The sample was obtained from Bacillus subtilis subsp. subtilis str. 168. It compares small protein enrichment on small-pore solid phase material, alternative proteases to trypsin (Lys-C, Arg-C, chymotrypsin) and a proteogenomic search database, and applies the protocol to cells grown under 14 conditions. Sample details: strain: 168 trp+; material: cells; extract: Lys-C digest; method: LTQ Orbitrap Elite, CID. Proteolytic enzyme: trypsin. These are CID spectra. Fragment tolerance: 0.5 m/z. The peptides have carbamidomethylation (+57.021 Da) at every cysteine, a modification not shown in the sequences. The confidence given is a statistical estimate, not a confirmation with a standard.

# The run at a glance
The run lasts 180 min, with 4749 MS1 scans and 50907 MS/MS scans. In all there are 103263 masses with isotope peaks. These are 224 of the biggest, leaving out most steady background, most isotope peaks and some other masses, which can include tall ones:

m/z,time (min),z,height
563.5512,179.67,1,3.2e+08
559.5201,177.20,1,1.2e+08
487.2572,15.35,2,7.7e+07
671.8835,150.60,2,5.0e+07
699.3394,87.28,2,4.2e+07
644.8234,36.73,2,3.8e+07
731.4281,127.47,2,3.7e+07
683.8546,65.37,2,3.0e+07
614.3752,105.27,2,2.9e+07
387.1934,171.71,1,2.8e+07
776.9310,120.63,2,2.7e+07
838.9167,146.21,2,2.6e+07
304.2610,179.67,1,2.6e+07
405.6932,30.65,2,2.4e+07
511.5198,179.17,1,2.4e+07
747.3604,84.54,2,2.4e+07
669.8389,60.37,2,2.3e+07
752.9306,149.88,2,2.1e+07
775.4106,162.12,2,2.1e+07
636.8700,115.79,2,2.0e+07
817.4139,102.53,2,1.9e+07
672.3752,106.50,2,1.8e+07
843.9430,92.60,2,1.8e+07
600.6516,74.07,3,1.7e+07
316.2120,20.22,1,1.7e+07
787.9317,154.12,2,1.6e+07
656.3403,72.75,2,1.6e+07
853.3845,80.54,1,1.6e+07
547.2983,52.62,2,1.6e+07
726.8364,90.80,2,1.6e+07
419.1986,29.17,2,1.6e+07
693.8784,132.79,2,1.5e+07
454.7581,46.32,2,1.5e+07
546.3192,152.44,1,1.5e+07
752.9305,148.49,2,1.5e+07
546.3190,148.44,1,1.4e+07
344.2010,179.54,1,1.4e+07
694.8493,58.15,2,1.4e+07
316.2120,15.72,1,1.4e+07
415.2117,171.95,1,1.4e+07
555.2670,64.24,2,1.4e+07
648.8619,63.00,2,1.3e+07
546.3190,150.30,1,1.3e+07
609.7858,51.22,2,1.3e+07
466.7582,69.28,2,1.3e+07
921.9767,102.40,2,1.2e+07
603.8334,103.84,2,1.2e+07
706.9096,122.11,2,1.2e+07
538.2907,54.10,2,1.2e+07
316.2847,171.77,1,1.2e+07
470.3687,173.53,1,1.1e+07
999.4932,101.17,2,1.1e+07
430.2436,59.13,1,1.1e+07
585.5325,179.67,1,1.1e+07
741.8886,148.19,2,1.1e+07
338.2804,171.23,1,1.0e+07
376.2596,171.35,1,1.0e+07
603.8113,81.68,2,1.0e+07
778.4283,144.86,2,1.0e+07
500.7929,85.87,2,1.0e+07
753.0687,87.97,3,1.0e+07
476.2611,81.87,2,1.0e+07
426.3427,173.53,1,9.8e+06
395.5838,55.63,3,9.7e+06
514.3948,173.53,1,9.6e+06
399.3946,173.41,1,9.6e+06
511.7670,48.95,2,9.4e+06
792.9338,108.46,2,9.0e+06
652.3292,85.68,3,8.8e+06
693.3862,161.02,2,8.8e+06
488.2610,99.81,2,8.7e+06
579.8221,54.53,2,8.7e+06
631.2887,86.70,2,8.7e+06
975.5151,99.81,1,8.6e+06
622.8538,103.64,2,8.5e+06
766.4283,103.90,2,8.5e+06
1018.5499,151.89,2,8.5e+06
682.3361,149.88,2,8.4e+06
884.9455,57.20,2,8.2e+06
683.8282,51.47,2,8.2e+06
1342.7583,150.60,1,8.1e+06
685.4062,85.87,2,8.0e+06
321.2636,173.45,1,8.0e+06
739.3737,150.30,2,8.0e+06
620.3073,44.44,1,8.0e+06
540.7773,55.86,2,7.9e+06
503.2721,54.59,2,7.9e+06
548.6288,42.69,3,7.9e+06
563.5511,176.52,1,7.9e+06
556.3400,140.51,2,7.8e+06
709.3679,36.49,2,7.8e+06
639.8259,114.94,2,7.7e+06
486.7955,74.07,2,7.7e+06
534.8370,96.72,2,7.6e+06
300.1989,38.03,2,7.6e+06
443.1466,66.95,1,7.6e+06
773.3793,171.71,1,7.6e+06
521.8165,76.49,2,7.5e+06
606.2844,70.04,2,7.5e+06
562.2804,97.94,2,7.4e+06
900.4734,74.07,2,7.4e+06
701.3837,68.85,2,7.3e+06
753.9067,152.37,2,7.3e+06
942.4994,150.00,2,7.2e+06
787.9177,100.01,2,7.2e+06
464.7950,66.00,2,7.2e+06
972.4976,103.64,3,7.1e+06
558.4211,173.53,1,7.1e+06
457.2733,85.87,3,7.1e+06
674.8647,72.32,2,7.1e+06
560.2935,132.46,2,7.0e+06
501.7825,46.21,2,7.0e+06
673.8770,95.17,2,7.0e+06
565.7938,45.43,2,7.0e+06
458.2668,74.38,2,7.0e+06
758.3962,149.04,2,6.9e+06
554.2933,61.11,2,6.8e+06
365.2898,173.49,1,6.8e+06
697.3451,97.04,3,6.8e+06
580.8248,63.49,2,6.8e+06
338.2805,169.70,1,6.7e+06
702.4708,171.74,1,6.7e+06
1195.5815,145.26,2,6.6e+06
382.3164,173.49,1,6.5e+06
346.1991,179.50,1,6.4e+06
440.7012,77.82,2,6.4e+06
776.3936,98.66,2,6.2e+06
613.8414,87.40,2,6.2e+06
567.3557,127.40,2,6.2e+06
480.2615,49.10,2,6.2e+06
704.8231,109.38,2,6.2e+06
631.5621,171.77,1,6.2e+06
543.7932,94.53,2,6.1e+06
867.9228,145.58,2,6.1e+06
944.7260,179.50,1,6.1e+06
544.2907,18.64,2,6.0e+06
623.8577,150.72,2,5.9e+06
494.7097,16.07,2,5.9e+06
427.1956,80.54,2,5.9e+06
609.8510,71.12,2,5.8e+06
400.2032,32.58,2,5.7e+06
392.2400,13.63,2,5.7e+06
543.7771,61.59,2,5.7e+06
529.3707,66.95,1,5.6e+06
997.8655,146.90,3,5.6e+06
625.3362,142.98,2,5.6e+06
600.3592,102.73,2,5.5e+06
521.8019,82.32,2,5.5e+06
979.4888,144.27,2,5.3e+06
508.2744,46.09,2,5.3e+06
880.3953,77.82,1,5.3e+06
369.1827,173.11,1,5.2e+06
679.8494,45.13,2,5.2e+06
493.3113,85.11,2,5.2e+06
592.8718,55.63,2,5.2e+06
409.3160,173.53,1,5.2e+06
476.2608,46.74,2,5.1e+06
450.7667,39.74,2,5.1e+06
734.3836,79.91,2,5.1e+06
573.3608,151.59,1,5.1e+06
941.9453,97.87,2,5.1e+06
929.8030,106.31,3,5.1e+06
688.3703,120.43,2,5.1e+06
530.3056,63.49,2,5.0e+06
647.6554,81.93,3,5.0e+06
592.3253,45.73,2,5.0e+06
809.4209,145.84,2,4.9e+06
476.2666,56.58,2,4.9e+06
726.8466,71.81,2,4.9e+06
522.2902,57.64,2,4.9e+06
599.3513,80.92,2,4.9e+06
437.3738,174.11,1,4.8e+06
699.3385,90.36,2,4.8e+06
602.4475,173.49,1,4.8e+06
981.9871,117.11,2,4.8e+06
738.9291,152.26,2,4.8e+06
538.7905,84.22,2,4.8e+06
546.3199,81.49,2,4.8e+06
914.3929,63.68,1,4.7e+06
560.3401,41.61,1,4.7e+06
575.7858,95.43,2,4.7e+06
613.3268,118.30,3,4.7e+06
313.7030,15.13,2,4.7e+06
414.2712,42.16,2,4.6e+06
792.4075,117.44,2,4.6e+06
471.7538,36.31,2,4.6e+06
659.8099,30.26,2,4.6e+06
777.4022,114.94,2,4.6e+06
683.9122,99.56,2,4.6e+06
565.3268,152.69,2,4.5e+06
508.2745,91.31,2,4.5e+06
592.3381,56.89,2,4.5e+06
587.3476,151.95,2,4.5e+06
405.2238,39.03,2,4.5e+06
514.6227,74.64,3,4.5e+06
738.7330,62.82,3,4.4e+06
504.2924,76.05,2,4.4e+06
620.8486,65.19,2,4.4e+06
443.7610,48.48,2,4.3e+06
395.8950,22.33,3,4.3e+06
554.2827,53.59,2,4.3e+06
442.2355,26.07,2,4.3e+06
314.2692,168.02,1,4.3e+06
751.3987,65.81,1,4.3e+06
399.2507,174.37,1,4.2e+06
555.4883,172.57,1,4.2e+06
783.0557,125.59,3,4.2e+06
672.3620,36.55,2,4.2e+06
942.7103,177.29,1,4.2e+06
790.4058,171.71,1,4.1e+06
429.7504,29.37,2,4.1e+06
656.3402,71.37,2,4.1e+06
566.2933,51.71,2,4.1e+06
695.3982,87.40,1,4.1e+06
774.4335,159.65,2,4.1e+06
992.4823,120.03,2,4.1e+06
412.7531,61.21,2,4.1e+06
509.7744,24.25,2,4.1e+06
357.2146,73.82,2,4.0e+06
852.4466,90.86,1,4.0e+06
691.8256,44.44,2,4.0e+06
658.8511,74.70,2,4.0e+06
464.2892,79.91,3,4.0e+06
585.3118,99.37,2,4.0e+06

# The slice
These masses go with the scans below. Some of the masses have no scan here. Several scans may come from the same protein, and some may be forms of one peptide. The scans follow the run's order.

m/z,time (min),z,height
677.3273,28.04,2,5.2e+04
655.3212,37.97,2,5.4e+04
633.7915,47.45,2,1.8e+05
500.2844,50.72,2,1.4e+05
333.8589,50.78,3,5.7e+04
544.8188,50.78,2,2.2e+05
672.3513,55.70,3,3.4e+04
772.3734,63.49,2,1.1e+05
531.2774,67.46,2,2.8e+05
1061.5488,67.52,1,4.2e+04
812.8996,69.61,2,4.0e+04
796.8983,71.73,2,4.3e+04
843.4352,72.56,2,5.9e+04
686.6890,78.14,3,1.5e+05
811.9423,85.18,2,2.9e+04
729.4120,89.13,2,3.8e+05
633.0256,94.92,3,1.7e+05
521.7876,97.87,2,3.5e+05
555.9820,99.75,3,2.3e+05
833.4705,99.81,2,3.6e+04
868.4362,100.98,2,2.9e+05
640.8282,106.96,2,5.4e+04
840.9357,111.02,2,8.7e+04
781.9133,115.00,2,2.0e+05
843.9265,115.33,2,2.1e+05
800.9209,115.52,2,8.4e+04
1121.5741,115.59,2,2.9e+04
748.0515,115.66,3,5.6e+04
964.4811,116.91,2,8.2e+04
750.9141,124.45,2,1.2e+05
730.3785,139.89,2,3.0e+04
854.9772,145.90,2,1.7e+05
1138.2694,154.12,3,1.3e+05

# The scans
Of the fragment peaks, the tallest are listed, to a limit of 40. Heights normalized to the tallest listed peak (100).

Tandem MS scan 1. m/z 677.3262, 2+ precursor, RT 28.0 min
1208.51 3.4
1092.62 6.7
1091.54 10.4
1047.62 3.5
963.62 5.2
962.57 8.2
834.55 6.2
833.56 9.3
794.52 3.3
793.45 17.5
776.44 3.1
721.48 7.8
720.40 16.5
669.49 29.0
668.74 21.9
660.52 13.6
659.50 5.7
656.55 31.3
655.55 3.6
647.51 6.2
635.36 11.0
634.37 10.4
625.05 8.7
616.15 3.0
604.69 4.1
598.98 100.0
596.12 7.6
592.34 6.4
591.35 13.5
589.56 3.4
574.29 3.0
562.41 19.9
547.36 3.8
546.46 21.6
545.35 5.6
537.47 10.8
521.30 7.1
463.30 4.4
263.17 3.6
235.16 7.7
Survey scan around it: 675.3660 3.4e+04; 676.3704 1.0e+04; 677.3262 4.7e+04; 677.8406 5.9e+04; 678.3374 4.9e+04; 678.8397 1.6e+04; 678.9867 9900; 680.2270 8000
Annotation: y3 = 463.30, y4 = 591.35, y5 = 720.40, y6 = 833.56, y7 = 962.57, y8 = 1091.54, y8²⁺ = 546.46, b2 = 263.17, b4 = 521.30, b5 = 634.37, b8 = 1047.62, y4-NH3 = 574.29, y8-H2O²⁺ = 537.47, a2 = 235.16, y4 13C = 592.34, y5 13C = 721.48, y6 13C = 834.55, y7 13C = 963.62, y8 13C = 1092.62
Possible sequences:
  YVEEIEQRCK, 99%

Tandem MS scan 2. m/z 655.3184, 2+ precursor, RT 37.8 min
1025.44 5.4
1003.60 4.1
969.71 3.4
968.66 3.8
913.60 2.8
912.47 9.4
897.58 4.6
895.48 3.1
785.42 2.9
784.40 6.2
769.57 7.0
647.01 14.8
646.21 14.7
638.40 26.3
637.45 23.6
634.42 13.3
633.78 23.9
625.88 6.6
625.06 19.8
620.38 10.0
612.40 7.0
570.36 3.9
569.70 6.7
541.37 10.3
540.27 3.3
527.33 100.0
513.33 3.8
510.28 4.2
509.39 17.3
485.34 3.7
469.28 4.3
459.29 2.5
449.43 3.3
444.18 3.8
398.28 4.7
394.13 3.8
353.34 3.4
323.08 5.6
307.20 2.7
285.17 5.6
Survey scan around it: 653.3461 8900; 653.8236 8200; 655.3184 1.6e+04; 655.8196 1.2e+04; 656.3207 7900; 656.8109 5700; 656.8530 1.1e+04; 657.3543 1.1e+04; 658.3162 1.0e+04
Annotation: y2 = 307.20, y3 = 444.18, y4 = 541.37, y6 = 784.40, y7 = 912.47, y8 = 1025.44, y8²⁺ = 513.33, b2 = 285.17, b3 = 398.28, b6 = 769.57, b8 = 1003.60, y7-NH3 = 895.48, b4-NH3 = 509.39, b5-H2O = 637.45, b5-NH3 = 638.40, prec-H2O²⁺ = 646.21, b4-NH3 13C = 510.28, y6 13C = 785.42, y7 13C = 913.60
Possible sequences:
  [Carbamyl]-QILQENPHCK, 90%

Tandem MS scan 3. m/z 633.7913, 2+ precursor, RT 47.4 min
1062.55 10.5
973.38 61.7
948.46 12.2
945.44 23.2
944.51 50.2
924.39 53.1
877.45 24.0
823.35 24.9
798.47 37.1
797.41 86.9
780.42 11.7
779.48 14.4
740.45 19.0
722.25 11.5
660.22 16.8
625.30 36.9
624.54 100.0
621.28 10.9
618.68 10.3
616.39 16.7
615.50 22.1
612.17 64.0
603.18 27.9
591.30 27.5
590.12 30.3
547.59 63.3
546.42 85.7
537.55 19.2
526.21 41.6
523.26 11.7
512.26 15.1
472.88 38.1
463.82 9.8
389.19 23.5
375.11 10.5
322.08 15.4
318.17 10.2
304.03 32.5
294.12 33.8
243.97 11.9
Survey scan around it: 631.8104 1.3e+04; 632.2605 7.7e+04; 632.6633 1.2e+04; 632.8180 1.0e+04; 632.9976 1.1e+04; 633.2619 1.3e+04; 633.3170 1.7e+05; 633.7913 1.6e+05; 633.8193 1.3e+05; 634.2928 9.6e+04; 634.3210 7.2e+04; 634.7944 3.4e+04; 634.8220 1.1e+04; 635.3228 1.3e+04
Annotation: y2 = 294.12, y4 = 523.26, y5 = 660.22, y6 = 823.35, y7 = 924.39, y8²⁺ = 512.26, b2 = 243.97, b8 = 973.38, prec-H2O²⁺ = 624.54
Possible sequences:
  [Carbamyl]-EAVTYHNDFK, 65%

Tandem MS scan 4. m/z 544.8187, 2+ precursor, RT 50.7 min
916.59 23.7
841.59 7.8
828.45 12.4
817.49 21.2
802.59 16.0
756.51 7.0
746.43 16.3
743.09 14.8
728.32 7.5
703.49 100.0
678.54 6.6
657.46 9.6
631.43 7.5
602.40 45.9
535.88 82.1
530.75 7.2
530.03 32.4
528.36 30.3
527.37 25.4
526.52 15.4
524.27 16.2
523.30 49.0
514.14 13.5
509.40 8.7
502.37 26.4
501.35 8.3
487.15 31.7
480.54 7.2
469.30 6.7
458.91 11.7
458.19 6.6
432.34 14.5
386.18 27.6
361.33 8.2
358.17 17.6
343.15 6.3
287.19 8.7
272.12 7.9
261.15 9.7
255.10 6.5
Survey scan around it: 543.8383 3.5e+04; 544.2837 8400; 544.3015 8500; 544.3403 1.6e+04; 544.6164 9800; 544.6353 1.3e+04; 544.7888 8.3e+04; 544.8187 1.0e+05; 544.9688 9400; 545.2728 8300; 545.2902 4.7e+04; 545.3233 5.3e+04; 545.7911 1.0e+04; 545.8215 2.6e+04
Annotation: y3 = 361.33, y4 = 432.34, y6 = 602.40, y7 = 703.49, y8 = 802.59, y9 = 916.59, y9²⁺ = 458.91, y10²⁺ = 509.40, b3 = 287.19, b4 = 386.18, b5 = 487.15, b7 = 657.46, b8 = 728.32, b9 = 841.59, y5-NH3 = 528.36, b5-H2O = 469.30, a4 = 358.17, y5-H2O or b6-NH3 = 527.37, prec-H2O²⁺ = 535.88
Possible sequences:
  ATNVTGIALTK, 99%

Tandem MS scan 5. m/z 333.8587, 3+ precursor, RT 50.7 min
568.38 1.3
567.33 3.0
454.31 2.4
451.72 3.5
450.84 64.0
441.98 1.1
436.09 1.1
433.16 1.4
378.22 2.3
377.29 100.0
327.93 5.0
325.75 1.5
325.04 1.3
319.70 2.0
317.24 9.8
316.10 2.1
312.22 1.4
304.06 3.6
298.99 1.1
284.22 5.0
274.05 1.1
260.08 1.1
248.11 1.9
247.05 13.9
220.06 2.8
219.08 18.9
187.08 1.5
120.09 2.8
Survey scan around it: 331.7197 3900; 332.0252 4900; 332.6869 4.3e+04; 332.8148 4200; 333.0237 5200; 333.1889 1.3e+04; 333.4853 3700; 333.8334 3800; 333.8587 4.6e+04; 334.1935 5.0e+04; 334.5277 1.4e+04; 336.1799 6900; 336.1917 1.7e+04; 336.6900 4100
Annotation: y4 = 454.31, y5 = 567.33, y5²⁺ = 284.22, y7²⁺ = 377.29, y8²⁺ = 450.84, b2 = 247.05, b3 = 304.06, b4 = 433.16, a2 = 219.08, prec-H2O³⁺ = 327.93, immonium F = 120.09, y5 13C = 568.38
Possible sequences:
  VFGELGHLK, 99%

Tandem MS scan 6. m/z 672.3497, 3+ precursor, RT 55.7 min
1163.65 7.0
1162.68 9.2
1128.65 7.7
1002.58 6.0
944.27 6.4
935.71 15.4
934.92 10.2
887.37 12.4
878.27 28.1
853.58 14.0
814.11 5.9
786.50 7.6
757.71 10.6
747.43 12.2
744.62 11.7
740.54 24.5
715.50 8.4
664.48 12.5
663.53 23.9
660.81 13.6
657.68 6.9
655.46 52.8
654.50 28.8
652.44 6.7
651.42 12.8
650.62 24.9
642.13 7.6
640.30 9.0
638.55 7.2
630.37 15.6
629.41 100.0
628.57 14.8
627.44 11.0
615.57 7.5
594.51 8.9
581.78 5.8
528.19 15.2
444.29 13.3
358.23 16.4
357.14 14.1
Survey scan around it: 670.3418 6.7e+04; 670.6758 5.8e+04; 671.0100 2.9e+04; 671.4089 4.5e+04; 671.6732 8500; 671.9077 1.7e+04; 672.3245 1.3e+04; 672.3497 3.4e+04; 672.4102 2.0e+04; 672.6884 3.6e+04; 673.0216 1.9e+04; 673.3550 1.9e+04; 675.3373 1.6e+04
Annotation: y6 = 715.50, y6²⁺ = 358.23, y7 = 786.50, y8²⁺ = 444.29, y9 = 1002.58, y10 = 1162.68, y10²⁺ = 581.78, y11²⁺ = 638.55, y13²⁺ = 744.62, b6 = 627.44, b7 = 740.54, b8 = 853.58, b10 = 1128.65, b11²⁺ = 615.57, b14²⁺ = 757.71, b15²⁺ = 814.11, b16²⁺ = 878.27, b17²⁺ = 934.92, y11-H2O²⁺ = 629.41, b12-H2O²⁺ = 642.13, y10 13C = 1163.65
Possible sequences:
  ARNADVLICDTAGRLQNK, 90%

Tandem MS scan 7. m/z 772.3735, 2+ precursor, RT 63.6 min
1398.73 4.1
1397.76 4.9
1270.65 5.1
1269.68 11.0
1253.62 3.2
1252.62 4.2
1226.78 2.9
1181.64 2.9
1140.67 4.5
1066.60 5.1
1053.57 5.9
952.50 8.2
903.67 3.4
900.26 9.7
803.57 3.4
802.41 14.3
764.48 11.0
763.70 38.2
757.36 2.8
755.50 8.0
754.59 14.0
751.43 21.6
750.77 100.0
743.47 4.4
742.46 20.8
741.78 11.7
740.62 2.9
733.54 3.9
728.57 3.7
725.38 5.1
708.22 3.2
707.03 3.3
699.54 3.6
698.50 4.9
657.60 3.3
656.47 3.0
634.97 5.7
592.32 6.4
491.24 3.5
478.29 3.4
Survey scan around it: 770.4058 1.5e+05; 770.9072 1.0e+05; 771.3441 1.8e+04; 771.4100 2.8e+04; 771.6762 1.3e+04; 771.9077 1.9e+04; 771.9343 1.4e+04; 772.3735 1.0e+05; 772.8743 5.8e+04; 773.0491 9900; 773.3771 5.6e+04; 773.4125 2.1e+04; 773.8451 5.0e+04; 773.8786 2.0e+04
Annotation: y4 = 491.24, y5 = 592.32, y7 = 802.41, y8 = 903.67, y9 = 1066.60, y10 = 1181.64, b3 = 478.29, b5 = 742.46, b7 = 952.50, b8 = 1053.57, b9 = 1140.67, b10 = 1269.68, b11 = 1397.76, b5-NH3 = 725.38, b10-NH3 = 1252.62, prec-H2O²⁺ = 763.70, b5 13C = 743.47, y7 13C = 803.57, b10-NH3 13C = 1253.62, b10 13C = 1270.65, b11 13C = 1398.73
Possible sequences:
  [Carbamyl]-YRDYTPLTSEQK, 85%

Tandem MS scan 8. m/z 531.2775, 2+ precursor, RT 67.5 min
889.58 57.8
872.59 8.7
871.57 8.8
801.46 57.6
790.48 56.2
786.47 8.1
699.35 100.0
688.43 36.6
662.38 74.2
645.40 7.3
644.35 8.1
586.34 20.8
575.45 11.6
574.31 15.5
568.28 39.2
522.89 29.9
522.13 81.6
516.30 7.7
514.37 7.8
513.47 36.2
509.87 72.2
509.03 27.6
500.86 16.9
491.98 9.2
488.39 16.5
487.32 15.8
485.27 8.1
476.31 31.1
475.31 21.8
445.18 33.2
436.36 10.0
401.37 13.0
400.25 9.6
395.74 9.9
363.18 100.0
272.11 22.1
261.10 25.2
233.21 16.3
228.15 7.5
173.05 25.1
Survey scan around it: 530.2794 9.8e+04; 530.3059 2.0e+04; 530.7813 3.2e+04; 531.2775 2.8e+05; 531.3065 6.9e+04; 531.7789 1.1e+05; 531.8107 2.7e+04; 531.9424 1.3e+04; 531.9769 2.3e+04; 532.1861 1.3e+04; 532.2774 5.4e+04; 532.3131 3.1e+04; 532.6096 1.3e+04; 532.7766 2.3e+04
Annotation: y3 = 363.18, y4 = 476.31, y6 = 662.38, y7 = 790.48, y7²⁺ = 395.74, y8 = 889.58, y8²⁺ = 445.18, b1 = 173.05, b2 = 272.11, b3 = 400.25, b4 = 487.32, b5 = 586.34, b6 = 699.35, b7 = 786.47, y6-H2O = 644.35, y8-H2O = 871.57, y8-H2O²⁺ = 436.36, b5-H2O = 568.28, prec-H2O²⁺ = 522.13
Possible sequences:
  [Carbamyl]-EVQSVISEK, 90%

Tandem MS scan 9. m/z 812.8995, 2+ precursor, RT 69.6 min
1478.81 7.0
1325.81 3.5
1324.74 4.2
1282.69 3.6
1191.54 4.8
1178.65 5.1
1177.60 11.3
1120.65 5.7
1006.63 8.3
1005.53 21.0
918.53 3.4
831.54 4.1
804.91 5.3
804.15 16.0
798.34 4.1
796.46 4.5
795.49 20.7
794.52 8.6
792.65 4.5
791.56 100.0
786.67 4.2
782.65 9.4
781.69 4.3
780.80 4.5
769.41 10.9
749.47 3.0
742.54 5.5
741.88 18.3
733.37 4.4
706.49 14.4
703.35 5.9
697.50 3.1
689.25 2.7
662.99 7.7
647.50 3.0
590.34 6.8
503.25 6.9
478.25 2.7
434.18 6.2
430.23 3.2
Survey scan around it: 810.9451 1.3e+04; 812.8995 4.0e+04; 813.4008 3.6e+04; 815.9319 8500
Annotation: y4 = 434.18, y5 = 590.34, y6 = 703.35, y7 = 831.54, y8 = 918.53, y9 = 1005.53, y9²⁺ = 503.25, y10 = 1120.65, y11 = 1177.60, y12 = 1324.74, y12²⁺ = 662.99, y13²⁺ = 706.49, y14²⁺ = 741.88, b8 = 794.52, b11 = 1191.54, b14 = 1478.81, b4-H2O = 430.23, b7-H2O = 689.25, prec-H2O²⁺ = 804.15, y9 13C = 1006.63, y11 13C = 1178.65, y12 13C = 1325.81
Possible sequences:
  [Carbamyl]-VASFGDSSQLRTGEK, 85%

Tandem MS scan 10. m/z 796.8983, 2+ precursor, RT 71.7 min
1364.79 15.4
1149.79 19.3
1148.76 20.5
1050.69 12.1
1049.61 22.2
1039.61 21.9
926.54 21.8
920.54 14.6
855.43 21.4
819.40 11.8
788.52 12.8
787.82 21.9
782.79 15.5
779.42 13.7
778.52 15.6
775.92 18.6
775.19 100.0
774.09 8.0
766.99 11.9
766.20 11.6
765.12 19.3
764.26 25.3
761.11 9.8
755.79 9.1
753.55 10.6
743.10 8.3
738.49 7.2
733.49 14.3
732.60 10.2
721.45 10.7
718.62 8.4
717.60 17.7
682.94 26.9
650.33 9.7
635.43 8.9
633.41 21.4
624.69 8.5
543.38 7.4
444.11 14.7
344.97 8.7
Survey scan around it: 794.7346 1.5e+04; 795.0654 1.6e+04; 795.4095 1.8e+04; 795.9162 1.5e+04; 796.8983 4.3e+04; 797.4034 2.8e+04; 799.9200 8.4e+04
Annotation: y5 = 635.43, y7 = 855.43, y8 = 926.54, y9 = 1039.61, y12 = 1364.79, y12²⁺ = 682.94, b7 = 738.49, b6-NH3 = 650.33, b7-NH3 = 721.45, b8-NH3 = 778.52, prec-H2O²⁺ = 787.82
Possible sequences:
  NNPDILAGYTEK[Carbamyl]SK, 25%
  NNPDILAGYTEKSK[Carbamyl], 10%

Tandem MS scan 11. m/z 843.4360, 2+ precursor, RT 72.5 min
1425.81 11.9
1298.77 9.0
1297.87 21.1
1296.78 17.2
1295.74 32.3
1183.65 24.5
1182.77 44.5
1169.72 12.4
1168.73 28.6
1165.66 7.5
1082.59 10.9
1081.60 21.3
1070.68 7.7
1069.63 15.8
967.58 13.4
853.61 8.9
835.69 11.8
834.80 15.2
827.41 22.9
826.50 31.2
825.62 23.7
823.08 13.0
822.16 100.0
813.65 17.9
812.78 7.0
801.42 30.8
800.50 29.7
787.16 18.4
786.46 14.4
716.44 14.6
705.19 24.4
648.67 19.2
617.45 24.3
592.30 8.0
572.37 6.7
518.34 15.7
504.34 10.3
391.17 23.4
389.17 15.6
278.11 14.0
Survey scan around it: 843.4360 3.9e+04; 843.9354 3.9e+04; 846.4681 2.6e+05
Annotation: y4 = 389.17, y5 = 518.34, y6 = 617.45, y7 = 716.44, y8 = 853.61, y9 = 967.58, y10 = 1081.60, y11 = 1182.77, y12 = 1295.74, y12²⁺ = 648.67, y13²⁺ = 705.19, y14²⁺ = 786.46, b2 = 278.11, b3 = 391.17, b4 = 504.34, b9 = 1069.63, b10 = 1168.73, b11 = 1297.87, b13 = 1425.81, y11-NH3 = 1165.66, prec-H2O²⁺ = 834.80, b9 13C = 1070.68, y10 13C = 1082.59, b10 13C = 1169.72, y11 13C = 1183.65, y12 13C = 1296.78, b11 13C = 1298.77
Possible sequences:
  [Carbamyl]-AYIITNNHVVEGANK, 85%

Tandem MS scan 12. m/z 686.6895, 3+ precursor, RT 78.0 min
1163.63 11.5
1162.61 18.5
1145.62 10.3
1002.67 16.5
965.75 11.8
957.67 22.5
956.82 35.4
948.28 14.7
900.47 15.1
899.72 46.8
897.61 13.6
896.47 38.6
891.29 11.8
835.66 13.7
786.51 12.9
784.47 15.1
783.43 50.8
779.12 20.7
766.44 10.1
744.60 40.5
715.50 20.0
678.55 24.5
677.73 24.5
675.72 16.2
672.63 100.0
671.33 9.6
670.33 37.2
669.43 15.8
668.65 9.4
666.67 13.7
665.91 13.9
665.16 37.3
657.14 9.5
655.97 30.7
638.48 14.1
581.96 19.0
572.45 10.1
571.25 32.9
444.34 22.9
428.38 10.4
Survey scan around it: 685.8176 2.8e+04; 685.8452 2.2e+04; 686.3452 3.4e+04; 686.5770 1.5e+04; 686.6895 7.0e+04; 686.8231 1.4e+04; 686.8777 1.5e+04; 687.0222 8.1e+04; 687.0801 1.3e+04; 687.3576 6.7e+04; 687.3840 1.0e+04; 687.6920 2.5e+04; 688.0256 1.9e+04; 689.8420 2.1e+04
Relative to scan 6, this peptide measures about 43.02 Da heavier. The peaks in common include that scan's y6, y7, y8²⁺, y9, y10, y10²⁺, y11²⁺ and y13²⁺. Moved by the same mass, divided by the ion's charge: scan 6's b6 to 670.33, b7 to 783.43, b8 to 896.47, b14²⁺ to 779.12, b15²⁺ to 835.66.
Annotation: y6 = 715.50, y7 = 786.51, y8²⁺ = 444.34, y9 = 1002.67, y10 = 1162.61, y10²⁺ = 581.96, y11²⁺ = 638.48, y13²⁺ = 744.60, b5 = 571.25, b6 = 670.33, b7 = 783.43, b8 = 896.47, b12²⁺ = 672.63, b14²⁺ = 779.12, b15²⁺ = 835.66, b16²⁺ = 899.72, b17²⁺ = 956.82, b7-NH3 = 766.44, b6 13C = 671.33, b7 13C = 784.47, b8 13C = 897.61, y10 13C = 1163.63
Possible sequences:
  [Carbamyl]-ARNADVLICDTAGRLQNK, 70%

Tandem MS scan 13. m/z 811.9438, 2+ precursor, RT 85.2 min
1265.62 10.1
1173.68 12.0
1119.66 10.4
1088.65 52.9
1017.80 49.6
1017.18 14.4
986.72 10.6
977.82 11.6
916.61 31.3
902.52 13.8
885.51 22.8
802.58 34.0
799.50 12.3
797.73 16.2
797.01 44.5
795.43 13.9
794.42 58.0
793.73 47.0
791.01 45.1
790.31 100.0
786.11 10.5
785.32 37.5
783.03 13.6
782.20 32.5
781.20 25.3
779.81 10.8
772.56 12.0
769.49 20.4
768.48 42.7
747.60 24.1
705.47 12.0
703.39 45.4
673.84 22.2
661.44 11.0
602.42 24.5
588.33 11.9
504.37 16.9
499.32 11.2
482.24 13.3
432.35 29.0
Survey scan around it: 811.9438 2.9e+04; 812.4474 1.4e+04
Against scan 4, the neutral mass is about 534.25 Da heavier. The peaks in common include that scan's y4, y6, y7, y8 and y9.
Annotation: y4 = 432.35, y6 = 602.42, y7 = 703.39, y8 = 802.58, y9 = 916.61, y10 = 1017.80, y11 = 1088.65, y13²⁺ = 673.84, y14²⁺ = 747.60, b5-H2O = 588.33, b8-H2O = 902.52, b11-H2O = 1173.68
Possible sequences:
  EFSK[Carbamyl]ATNVTGIALTK, 75%
  [Carbamyl]-EFSKATNVTGIALTK, 5%

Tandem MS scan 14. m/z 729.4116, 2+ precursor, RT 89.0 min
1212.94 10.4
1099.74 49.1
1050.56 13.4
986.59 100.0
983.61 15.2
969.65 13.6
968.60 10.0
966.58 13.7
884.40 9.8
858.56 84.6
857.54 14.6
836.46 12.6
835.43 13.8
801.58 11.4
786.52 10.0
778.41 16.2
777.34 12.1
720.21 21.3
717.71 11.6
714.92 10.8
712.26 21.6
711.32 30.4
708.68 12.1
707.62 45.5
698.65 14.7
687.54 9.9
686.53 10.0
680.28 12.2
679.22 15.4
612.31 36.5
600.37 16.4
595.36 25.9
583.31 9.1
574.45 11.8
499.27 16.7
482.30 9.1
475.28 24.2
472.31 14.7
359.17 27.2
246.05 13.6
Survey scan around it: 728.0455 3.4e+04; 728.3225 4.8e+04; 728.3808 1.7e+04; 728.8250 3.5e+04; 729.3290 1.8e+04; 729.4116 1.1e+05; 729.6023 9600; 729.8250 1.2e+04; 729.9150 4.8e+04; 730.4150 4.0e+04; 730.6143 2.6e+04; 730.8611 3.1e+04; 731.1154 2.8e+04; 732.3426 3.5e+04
Annotation: y5 = 475.28, y6 = 574.45, y8 = 801.58, y9 = 858.56, y10 = 986.59, y11 = 1099.74, b2 = 246.05, b3 = 359.17, b4 = 472.31, b5 = 600.37, b8 = 884.40, b9 = 983.61, y10-H2O = 968.60, b5-NH3 = 583.31, b9-NH3 = 966.58
Possible sequences:
  MNIIQGNLVGTGLK, 99%

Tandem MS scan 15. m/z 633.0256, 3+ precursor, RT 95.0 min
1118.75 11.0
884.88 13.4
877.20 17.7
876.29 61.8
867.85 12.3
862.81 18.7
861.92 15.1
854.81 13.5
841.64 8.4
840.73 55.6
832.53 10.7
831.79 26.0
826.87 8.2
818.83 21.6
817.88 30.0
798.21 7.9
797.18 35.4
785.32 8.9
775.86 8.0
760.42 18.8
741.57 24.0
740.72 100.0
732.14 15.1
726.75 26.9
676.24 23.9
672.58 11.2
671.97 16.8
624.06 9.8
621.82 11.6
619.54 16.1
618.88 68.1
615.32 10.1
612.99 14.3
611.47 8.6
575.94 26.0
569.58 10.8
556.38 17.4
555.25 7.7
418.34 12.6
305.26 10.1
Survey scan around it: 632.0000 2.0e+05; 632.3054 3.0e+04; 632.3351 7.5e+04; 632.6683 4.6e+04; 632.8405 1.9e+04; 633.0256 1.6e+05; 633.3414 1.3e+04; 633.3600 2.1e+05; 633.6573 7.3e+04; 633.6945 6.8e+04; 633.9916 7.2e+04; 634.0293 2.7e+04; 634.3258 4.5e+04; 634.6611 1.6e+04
Annotation: y3 = 305.26, y4 = 418.34, y7 = 760.42, y14²⁺ = 785.32, y15³⁺ = 575.94, b9²⁺ = 569.58, b10²⁺ = 618.88, b11²⁺ = 676.24, b12²⁺ = 740.72, b13²⁺ = 797.18, b14²⁺ = 840.73, b15²⁺ = 876.29, y14-H2O²⁺ = 775.86
Possible sequences:
  [Carbamyl]-ERLQRLNALVNEISAK, 80%

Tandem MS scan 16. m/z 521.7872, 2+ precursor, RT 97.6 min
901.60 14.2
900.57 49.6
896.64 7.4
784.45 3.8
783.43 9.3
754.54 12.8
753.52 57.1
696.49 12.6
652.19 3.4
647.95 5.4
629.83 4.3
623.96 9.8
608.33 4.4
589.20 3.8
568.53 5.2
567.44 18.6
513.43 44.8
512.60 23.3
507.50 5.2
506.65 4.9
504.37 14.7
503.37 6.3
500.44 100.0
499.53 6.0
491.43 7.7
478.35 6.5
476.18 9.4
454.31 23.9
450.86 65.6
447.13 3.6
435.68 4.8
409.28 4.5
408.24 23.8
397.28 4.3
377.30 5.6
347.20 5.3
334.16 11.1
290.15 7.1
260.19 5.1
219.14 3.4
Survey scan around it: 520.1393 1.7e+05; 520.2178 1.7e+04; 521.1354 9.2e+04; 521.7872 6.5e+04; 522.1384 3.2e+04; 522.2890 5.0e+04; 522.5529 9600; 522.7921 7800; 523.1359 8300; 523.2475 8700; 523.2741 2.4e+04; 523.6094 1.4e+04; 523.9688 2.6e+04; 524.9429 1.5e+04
Compared with scan 5, this peptide measures about 43.01 Da heavier. Shared peaks include scan 5's y4, y5, y7²⁺ and y8²⁺. Shifted by that mass: that scan's b2 to 290.15, b3 to 347.20, b4 to 476.18.
Annotation: y2 = 260.19, y3 = 397.28, y4 = 454.31, y5 = 567.44, y6 = 696.49, y7 = 753.52, y7²⁺ = 377.30, y8 = 900.57, y8²⁺ = 450.86, b2 = 290.15, b3 = 347.20, b4 = 476.18, b7 = 783.43, b8 = 896.64, y5 13C = 568.53, y7 13C = 754.54, b7 13C = 784.45, y8 13C = 901.60
Possible sequences:
  [Carbamyl]-VFGELGHLK, 85%

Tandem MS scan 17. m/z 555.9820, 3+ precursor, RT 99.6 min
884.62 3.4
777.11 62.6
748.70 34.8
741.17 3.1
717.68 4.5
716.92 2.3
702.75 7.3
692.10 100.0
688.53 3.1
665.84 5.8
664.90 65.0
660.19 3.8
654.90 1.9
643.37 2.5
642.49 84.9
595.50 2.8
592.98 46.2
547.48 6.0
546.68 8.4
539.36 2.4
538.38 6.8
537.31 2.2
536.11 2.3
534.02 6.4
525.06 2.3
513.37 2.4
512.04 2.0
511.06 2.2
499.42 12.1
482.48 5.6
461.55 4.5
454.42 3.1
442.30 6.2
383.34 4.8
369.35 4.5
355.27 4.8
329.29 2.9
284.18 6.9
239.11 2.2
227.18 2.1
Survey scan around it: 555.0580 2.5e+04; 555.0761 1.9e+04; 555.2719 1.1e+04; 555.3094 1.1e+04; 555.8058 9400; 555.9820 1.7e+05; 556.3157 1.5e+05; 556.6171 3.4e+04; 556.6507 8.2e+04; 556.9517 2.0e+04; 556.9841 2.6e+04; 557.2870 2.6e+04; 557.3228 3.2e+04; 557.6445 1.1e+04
Annotation: y5 = 595.50, y10²⁺ = 592.98, y11²⁺ = 642.49, y12²⁺ = 692.10, y13²⁺ = 748.70, y13³⁺ = 499.42, y14²⁺ = 777.11, b3 = 284.18, b4 = 383.34, b5 = 482.48, b13²⁺ = 716.92
Possible sequences:
  IGIVVGRFNDFITSK, 99%

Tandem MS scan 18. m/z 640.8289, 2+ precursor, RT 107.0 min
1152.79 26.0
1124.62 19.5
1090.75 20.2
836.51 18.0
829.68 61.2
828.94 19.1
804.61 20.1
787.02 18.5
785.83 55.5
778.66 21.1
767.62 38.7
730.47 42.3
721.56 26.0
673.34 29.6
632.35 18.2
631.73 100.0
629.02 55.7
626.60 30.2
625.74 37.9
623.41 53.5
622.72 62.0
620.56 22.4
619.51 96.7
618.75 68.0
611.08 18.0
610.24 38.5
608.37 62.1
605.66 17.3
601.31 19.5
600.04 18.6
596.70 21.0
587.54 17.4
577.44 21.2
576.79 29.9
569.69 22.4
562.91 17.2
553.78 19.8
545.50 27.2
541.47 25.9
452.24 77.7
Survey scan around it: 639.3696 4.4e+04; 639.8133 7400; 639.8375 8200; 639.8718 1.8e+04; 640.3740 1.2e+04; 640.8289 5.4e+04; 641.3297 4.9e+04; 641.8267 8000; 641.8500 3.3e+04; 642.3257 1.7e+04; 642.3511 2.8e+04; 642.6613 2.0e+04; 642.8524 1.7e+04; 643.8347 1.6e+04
Annotation: y4 = 452.24, y6 = 608.37, y7 = 721.56, y8 = 836.51, y11 = 1124.62, y11²⁺ = 562.91, b6 = 673.34, b7 = 730.47, b8 = 829.68, prec-H2O²⁺ = 631.73
Possible sequences:
  [Carbamyl]-LNSSDLGVSAFK, 90%

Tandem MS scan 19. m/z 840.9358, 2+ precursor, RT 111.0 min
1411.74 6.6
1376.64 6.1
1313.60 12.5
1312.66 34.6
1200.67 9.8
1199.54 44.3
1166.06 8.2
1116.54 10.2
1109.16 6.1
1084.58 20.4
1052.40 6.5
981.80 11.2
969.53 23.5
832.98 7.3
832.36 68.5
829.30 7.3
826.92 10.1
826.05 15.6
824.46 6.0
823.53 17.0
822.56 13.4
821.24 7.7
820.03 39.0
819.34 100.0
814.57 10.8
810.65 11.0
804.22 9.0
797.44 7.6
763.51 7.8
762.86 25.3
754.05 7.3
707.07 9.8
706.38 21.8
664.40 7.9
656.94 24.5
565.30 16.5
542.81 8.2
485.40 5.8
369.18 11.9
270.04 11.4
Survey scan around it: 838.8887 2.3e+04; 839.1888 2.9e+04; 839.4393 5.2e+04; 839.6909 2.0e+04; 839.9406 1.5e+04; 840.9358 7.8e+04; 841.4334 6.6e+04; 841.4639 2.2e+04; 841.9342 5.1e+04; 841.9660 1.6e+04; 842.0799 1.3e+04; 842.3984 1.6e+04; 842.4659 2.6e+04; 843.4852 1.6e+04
Annotation: y5 = 565.30, y6 = 664.40, y8 = 832.36, y9 = 969.53, y9²⁺ = 485.40, y10 = 1084.58, y10²⁺ = 542.81, y11 = 1199.54, y12 = 1312.66, y12²⁺ = 656.94, y13 = 1411.74, y13²⁺ = 706.38, y14²⁺ = 762.86, b2 = 270.04, b3 = 369.18, b10 = 1116.54, b12 = 1376.64, y14-H2O²⁺ = 754.05, y11 13C = 1200.67, y12 13C = 1313.60
Possible sequences:
  [Carbamyl]-ILVIDDHPAVMEGTK, 85%

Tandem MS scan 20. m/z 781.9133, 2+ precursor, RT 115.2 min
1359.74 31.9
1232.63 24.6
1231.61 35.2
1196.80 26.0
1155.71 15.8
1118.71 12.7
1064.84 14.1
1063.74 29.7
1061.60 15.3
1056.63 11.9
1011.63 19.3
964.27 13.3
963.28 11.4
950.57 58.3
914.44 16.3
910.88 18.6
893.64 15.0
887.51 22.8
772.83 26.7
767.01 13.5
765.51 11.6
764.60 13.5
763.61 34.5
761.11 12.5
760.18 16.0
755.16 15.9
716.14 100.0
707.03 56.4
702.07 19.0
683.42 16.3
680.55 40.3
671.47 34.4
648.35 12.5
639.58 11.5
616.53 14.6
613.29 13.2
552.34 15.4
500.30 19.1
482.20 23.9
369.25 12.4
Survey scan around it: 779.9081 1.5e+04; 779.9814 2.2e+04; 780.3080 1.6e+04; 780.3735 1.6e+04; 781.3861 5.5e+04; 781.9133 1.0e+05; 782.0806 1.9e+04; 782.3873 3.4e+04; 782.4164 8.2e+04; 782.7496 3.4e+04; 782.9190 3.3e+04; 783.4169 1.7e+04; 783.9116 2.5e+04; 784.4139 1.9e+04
Annotation: y5 = 552.34, y7 = 765.51, y8 = 893.64, y9 = 950.57, y10 = 1063.74, y12²⁺ = 639.58, b4 = 500.30, b5 = 613.29, b9 = 1011.63, b11 = 1196.80, b12 = 1359.74, b3-H2O = 369.25, prec-H2O²⁺ = 772.83, y10 13C = 1064.84
Possible sequences:
  [Carbamyl]-EITLLGQNVNAYGK, 85%

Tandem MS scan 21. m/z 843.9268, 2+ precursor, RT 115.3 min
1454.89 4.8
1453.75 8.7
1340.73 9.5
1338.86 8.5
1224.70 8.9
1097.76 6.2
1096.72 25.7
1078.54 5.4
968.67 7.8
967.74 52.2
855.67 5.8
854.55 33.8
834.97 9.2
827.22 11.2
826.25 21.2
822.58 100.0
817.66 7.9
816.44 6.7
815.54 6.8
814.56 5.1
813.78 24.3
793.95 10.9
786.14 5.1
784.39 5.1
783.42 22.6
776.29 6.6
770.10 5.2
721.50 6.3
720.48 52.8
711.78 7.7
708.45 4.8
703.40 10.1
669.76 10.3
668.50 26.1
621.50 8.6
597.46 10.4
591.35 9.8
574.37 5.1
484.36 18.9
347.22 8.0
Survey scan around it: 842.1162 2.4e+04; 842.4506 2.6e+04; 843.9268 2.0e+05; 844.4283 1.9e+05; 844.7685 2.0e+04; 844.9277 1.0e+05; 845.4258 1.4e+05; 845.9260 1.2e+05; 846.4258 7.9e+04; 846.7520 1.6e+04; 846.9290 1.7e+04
Annotation: y3 = 347.22, y4 = 484.36, y5 = 597.46, y6 = 668.50, y7 = 783.42, y8 = 854.55, y9 = 967.74, y10 = 1096.72, y11 = 1224.70, y12 = 1338.86, y14²⁺ = 793.95, b5 = 591.35, b12 = 1340.73, b13 = 1453.75, y10-H2O = 1078.54, b5-NH3 = 574.37, b6-NH3 = 703.40, b7-H2O = 815.54, y13²⁺ or b6 = 720.48, prec-H2O²⁺ = 834.97, y7 13C = 784.39, y8 13C = 855.67, y9 13C = 968.67, y10 13C = 1097.76, b13 13C = 1454.89
Possible sequences:
  [Carbamyl]-GFTNQEIADALHLSK, 80%

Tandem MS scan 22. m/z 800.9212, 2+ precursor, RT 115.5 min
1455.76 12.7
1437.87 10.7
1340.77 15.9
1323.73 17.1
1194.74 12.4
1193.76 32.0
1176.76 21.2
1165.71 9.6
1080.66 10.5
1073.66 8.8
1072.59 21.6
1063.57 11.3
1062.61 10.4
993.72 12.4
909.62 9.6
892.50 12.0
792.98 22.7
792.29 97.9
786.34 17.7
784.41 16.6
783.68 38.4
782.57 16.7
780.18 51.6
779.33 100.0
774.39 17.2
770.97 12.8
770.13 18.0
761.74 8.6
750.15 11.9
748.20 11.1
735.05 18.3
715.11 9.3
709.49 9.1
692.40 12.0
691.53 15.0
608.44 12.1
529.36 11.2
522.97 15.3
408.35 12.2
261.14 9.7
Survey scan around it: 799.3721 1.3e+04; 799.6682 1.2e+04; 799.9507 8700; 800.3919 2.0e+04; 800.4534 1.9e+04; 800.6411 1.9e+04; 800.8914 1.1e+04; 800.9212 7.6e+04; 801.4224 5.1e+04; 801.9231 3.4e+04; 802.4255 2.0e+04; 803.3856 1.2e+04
Annotation: y2 = 261.14, y3 = 408.35, y5 = 608.44, y6 = 709.49, y8 = 909.62, y9 = 1072.59, b4 = 529.36, b6 = 779.33, b7 = 892.50, b8 = 993.72, b9 = 1080.66, b10 = 1193.76, b11 = 1340.77, y6-H2O = 691.53, b9-H2O = 1062.61, b9-NH3 = 1063.57, b10-NH3 = 1176.76, b11-NH3 = 1323.73, b12-NH3 = 1437.87, a10 = 1165.71, prec-H2O²⁺ = 792.29, b6 13C = 780.18, y9 13C = 1073.66, b10 13C = 1194.74
Possible sequences:
  [Carbamyl]-RSIEYSLTSIFNK, 70%

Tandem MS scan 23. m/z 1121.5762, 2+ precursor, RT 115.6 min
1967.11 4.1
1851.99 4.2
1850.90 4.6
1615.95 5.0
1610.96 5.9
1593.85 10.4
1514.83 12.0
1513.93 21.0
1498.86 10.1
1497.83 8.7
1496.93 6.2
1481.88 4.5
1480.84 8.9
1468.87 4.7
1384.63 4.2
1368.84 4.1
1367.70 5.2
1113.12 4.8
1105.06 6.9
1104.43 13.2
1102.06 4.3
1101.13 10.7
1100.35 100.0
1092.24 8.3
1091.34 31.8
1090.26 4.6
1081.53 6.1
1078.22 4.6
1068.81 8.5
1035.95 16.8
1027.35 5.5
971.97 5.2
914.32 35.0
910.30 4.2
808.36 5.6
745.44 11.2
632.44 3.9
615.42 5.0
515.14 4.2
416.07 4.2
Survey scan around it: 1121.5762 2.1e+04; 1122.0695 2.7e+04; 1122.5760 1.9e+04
Annotation: y5 = 632.44, y6 = 745.44, y12 = 1513.93, y15²⁺ = 914.32, y17²⁺ = 1035.95, b11 = 1384.63, b12 = 1497.83, b13 = 1610.96, b16 = 1967.11, y5-NH3 = 615.42, y12-NH3 = 1496.93, b11-NH3 = 1367.70, b12-NH3 = 1480.84, b13-NH3 = 1593.85, b15-NH3 = 1850.90, b11-NH3 13C = 1368.84, b12-NH3 13C = 1481.88, b12 13C = 1498.86, y12 13C = 1514.83, b15-NH3 13C = 1851.99
Possible sequences:
  [Carbamyl]-EQDVLTPRECLILQEVEK, 85%

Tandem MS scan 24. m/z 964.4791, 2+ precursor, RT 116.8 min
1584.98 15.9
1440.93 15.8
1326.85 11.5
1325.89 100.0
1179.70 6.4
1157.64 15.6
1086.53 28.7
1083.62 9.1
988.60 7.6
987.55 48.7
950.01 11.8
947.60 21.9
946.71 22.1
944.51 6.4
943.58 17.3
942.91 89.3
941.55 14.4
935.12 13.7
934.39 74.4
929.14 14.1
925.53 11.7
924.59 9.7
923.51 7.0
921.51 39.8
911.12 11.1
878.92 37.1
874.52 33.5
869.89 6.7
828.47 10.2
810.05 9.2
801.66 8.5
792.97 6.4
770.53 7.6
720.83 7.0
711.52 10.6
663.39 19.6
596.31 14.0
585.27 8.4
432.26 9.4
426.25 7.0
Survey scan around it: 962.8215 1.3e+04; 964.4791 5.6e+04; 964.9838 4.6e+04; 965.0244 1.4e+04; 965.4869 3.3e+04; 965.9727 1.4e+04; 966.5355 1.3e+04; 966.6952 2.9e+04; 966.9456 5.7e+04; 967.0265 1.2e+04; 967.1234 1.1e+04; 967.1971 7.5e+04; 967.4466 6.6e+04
Annotation: y4 = 426.25, y6 = 596.31, y7 = 711.52, y8 = 874.52, y9 = 987.55, y10 = 1086.53, y11 = 1157.64, y13 = 1325.89, y13²⁺ = 663.39, y14 = 1440.93, y14²⁺ = 720.83, y16 = 1584.98, y16²⁺ = 792.97, y17²⁺ = 828.47, y18²⁺ = 878.92, b10 = 941.55, y18-H2O²⁺ = 869.89, b6-H2O = 585.27, b10-H2O = 923.51, b10-NH3 = 924.59, y9 13C = 988.60, y13 13C = 1326.85
Possible sequences:
  [Carbamyl]-QTAGSDPAAVIYDAVHAAK, 85%

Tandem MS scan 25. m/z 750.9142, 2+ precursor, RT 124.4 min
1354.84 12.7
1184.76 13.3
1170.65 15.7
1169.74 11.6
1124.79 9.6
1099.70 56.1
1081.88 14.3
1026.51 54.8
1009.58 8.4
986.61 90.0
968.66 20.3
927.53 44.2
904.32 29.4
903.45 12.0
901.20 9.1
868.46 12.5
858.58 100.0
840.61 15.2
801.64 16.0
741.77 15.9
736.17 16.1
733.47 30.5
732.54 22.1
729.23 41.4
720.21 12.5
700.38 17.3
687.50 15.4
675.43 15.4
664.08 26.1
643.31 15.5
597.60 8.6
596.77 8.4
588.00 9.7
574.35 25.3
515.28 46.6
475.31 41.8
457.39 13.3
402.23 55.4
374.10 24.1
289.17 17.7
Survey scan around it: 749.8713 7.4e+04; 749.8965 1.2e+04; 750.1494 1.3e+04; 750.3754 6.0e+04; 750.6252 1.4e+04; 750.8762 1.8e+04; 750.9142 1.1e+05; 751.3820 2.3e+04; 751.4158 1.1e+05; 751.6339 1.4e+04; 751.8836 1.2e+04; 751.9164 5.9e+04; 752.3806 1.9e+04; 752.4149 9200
Against scan 14, the neutral mass is about 43.01 Da heavier. Recurring here: that scan's y5, y6, y8, y9, y10 and y11. Moved by the same mass: that scan's b2 to 289.17, b3 to 402.23, b4 to 515.28, b5 to 643.31, b8 to 927.53.
Annotation: y5 = 475.31, y6 = 574.35, y7 = 687.50, y8 = 801.64, y9 = 858.58, y10 = 986.61, y11 = 1099.70, y13²⁺ = 664.08, b2 = 289.17, b3 = 402.23, b4 = 515.28, b5 = 643.31, b6 = 700.38, b8 = 927.53, b9 = 1026.51, b11 = 1184.76, b13 = 1354.84, y5-H2O = 457.39, y9-H2O = 840.61, y10-H2O = 968.66, b9-NH3 = 1009.58, a3 = 374.10, prec-H2O²⁺ = 741.77
Possible sequences:
  [Carbamyl]-MNIIQGNLVGTGLK, 90%

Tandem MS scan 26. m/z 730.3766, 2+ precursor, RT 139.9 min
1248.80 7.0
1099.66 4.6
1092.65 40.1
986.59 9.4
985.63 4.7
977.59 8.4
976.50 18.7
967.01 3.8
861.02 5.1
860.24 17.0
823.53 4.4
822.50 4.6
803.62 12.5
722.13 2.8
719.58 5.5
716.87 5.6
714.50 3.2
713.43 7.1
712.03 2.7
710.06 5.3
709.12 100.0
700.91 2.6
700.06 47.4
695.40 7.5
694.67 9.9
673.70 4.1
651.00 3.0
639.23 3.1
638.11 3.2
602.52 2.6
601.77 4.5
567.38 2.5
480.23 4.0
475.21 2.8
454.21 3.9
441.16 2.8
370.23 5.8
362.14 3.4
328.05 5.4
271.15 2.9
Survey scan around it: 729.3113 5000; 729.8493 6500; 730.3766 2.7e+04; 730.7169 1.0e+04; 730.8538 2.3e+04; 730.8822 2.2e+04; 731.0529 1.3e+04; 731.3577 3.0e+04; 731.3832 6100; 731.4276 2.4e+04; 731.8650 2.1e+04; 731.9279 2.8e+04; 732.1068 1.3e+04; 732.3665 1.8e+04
Annotation: y4 = 480.23, y6 = 694.67, y7 = 822.50, y8 = 985.63, b3 = 362.14, b4 = 475.21, a9 = 1099.66
Possible sequences:
  DFVLYQTIFGEK, 90%

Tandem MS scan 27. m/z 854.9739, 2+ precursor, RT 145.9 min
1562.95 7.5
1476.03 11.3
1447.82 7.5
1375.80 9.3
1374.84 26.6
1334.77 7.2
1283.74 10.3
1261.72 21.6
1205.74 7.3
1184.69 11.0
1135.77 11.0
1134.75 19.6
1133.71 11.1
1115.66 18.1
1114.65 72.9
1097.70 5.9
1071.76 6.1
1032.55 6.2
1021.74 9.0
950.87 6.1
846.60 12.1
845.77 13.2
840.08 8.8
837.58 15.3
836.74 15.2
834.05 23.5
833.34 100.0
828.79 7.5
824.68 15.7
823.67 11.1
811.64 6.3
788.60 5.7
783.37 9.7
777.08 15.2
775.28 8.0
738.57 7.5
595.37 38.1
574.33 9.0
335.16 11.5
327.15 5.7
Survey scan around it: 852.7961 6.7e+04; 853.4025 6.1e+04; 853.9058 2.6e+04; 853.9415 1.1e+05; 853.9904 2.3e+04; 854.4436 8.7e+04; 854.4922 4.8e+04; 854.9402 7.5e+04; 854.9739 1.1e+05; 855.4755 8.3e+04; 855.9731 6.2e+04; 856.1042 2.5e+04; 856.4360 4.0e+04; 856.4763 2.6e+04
Compared with scan 17, the neutral mass is about 43.01 Da heavier. The peaks in common include scan 17's y5 and y14²⁺. Shifted by that mass: scan 17's b3 to 327.15.
Annotation: y3 = 335.16, y5 = 595.37, y10 = 1184.69, y11 = 1283.74, y14²⁺ = 777.08, b3 = 327.15, b7 = 738.57, b10 = 1114.65, b11 = 1261.72, b12 = 1374.84, b13 = 1476.03, b14 = 1562.95, b10-NH3 = 1097.70, a13 = 1447.82, b10 13C = 1115.66, b12 13C = 1375.80
Possible sequences:
  [Carbamyl]-IGIVVGRFNDFITSK, 85%

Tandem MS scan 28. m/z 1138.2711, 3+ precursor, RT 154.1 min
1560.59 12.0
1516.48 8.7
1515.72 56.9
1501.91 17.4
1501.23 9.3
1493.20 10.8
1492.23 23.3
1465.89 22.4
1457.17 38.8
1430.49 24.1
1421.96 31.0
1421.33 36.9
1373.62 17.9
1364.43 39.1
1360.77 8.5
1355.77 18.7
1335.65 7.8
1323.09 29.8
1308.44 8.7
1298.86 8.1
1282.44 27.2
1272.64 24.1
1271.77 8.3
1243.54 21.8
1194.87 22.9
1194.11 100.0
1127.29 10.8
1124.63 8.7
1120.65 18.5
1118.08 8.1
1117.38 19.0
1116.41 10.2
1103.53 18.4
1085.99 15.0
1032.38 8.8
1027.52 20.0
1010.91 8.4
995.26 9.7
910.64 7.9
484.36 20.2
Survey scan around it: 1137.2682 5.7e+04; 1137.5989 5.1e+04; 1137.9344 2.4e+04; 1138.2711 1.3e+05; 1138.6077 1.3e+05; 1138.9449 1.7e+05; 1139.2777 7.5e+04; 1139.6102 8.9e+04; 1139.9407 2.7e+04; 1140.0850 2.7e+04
Annotation: y22²⁺ = 1194.11, y23²⁺ = 1243.54, y24²⁺ = 1271.77, y29²⁺ = 1501.23, b5 = 484.36, b11 = 1027.52, b12 = 1124.63, b10-H2O = 910.64
Possible sequences:
  [Carbamyl]-GIAQAANTTGVPVIFGIVTTENIEQAIERAGTK, 35%

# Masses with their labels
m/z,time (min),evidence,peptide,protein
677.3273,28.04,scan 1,YVEEIEQRCK,degR
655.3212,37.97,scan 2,[Carbamyl]-QILQENPHCK,comA
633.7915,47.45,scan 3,[Carbamyl]-EAVTYHNDFK (uncertain),"miaB, if the peptide is right"
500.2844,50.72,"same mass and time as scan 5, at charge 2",VFGELGHLK,miaB
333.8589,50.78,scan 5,VFGELGHLK,miaB
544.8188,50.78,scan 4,ATNVTGIALTK,ftsY
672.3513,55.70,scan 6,ARNADVLICDTAGRLQNK,ftsY
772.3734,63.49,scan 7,[Carbamyl]-YRDYTPLTSEQK,fliD
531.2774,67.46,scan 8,[Carbamyl]-EVQSVISEK,ftsY
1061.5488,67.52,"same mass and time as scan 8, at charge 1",[Carbamyl]-EVQSVISEK,ftsY
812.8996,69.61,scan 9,[Carbamyl]-VASFGDSSQLRTGEK,htrB
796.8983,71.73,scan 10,NNPDILAGYTEK[Carbamyl]SK (only a guess),"miaB, if the peptide is right"
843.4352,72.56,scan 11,[Carbamyl]-AYIITNNHVVEGANK,htrB
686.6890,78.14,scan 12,[Carbamyl]-ARNADVLICDTAGRLQNK (uncertain),"ftsY, if the peptide is right"
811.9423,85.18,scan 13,EFSK[Carbamyl]ATNVTGIALTK (uncertain),"ftsY, if the peptide is right"
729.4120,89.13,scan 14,MNIIQGNLVGTGLK,ribH
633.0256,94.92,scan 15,[Carbamyl]-ERLQRLNALVNEISAK (uncertain),"miaB, if the peptide is right"
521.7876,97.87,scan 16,[Carbamyl]-VFGELGHLK,miaB
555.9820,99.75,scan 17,IGIVVGRFNDFITSK,ribH
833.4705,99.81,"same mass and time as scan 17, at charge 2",IGIVVGRFNDFITSK,ribH
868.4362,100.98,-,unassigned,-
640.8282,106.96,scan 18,[Carbamyl]-LNSSDLGVSAFK,fliD
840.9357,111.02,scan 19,[Carbamyl]-ILVIDDHPAVMEGTK,comA
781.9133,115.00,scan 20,[Carbamyl]-EITLLGQNVNAYGK,miaB
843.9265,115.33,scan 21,[Carbamyl]-GFTNQEIADALHLSK (uncertain),"comA, if the peptide is right"
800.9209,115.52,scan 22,[Carbamyl]-RSIEYSLTSIFNK (uncertain),"comA, if the peptide is right"
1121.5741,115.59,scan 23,[Carbamyl]-EQDVLTPRECLILQEVEK,comA
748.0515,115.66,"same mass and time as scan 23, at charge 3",[Carbamyl]-EQDVLTPRECLILQEVEK,comA
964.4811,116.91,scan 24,[Carbamyl]-QTAGSDPAAVIYDAVHAAK,ftsY
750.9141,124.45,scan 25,[Carbamyl]-MNIIQGNLVGTGLK,ribH
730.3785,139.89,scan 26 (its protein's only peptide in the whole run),DFVLYQTIFGEK,ycbJ (rests on one peptide)
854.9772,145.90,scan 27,[Carbamyl]-IGIVVGRFNDFITSK,ribH
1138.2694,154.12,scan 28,[Carbamyl]-GIAQAANTTGVPVIFGIVTTENIEQAIERAGTK (only a guess),"ribH, if the peptide is right"

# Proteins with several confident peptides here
- Scans 2, 19 and 23: 3 peptides of Transcriptional regulatory protein ComA (comA, P14204). These scans cover residues 4-18, 70-79 and 150-167 of its 214 residues. Scans 21 and 22 may belong here too.
- Scans 4, 6, 8 and 24: 4 peptides of Signal recognition particle receptor FtsY (ftsY, P51835). These scans cover residues 90-98, 181-217 and 264-274 of its 329 residues. Scans 12 and 13 may belong here too.
- Scans 5, 16 and 20: 2 peptides of tRNA-2-methylthio-N(6)-dimethylallyladenosine synthase (miaB, O31778). These scans cover residues 121-129 and 259-272 of its 509 residues. Scans 3, 10 and 15 may belong here too.
- Scans 7 and 18: 2 peptides of Flagellar hook-associated protein 2 (fliD, P39738). These scans cover residues 157-168 and 301-312 of its 498 residues.
- Scans 9 and 11: 2 peptides of Serine protease Do-like HtrB (htrB, Q9R9I1). These scans cover residues 180-194 and 231-245 of its 458 residues.
- Scans 14, 17, 25 and 27: 2 peptides of 6,7-dimethyl-8-ribityllumazine synthase (ribH, P11998). These scans cover residues 1-29 of its 154 residues. Scan 28 may belong here too.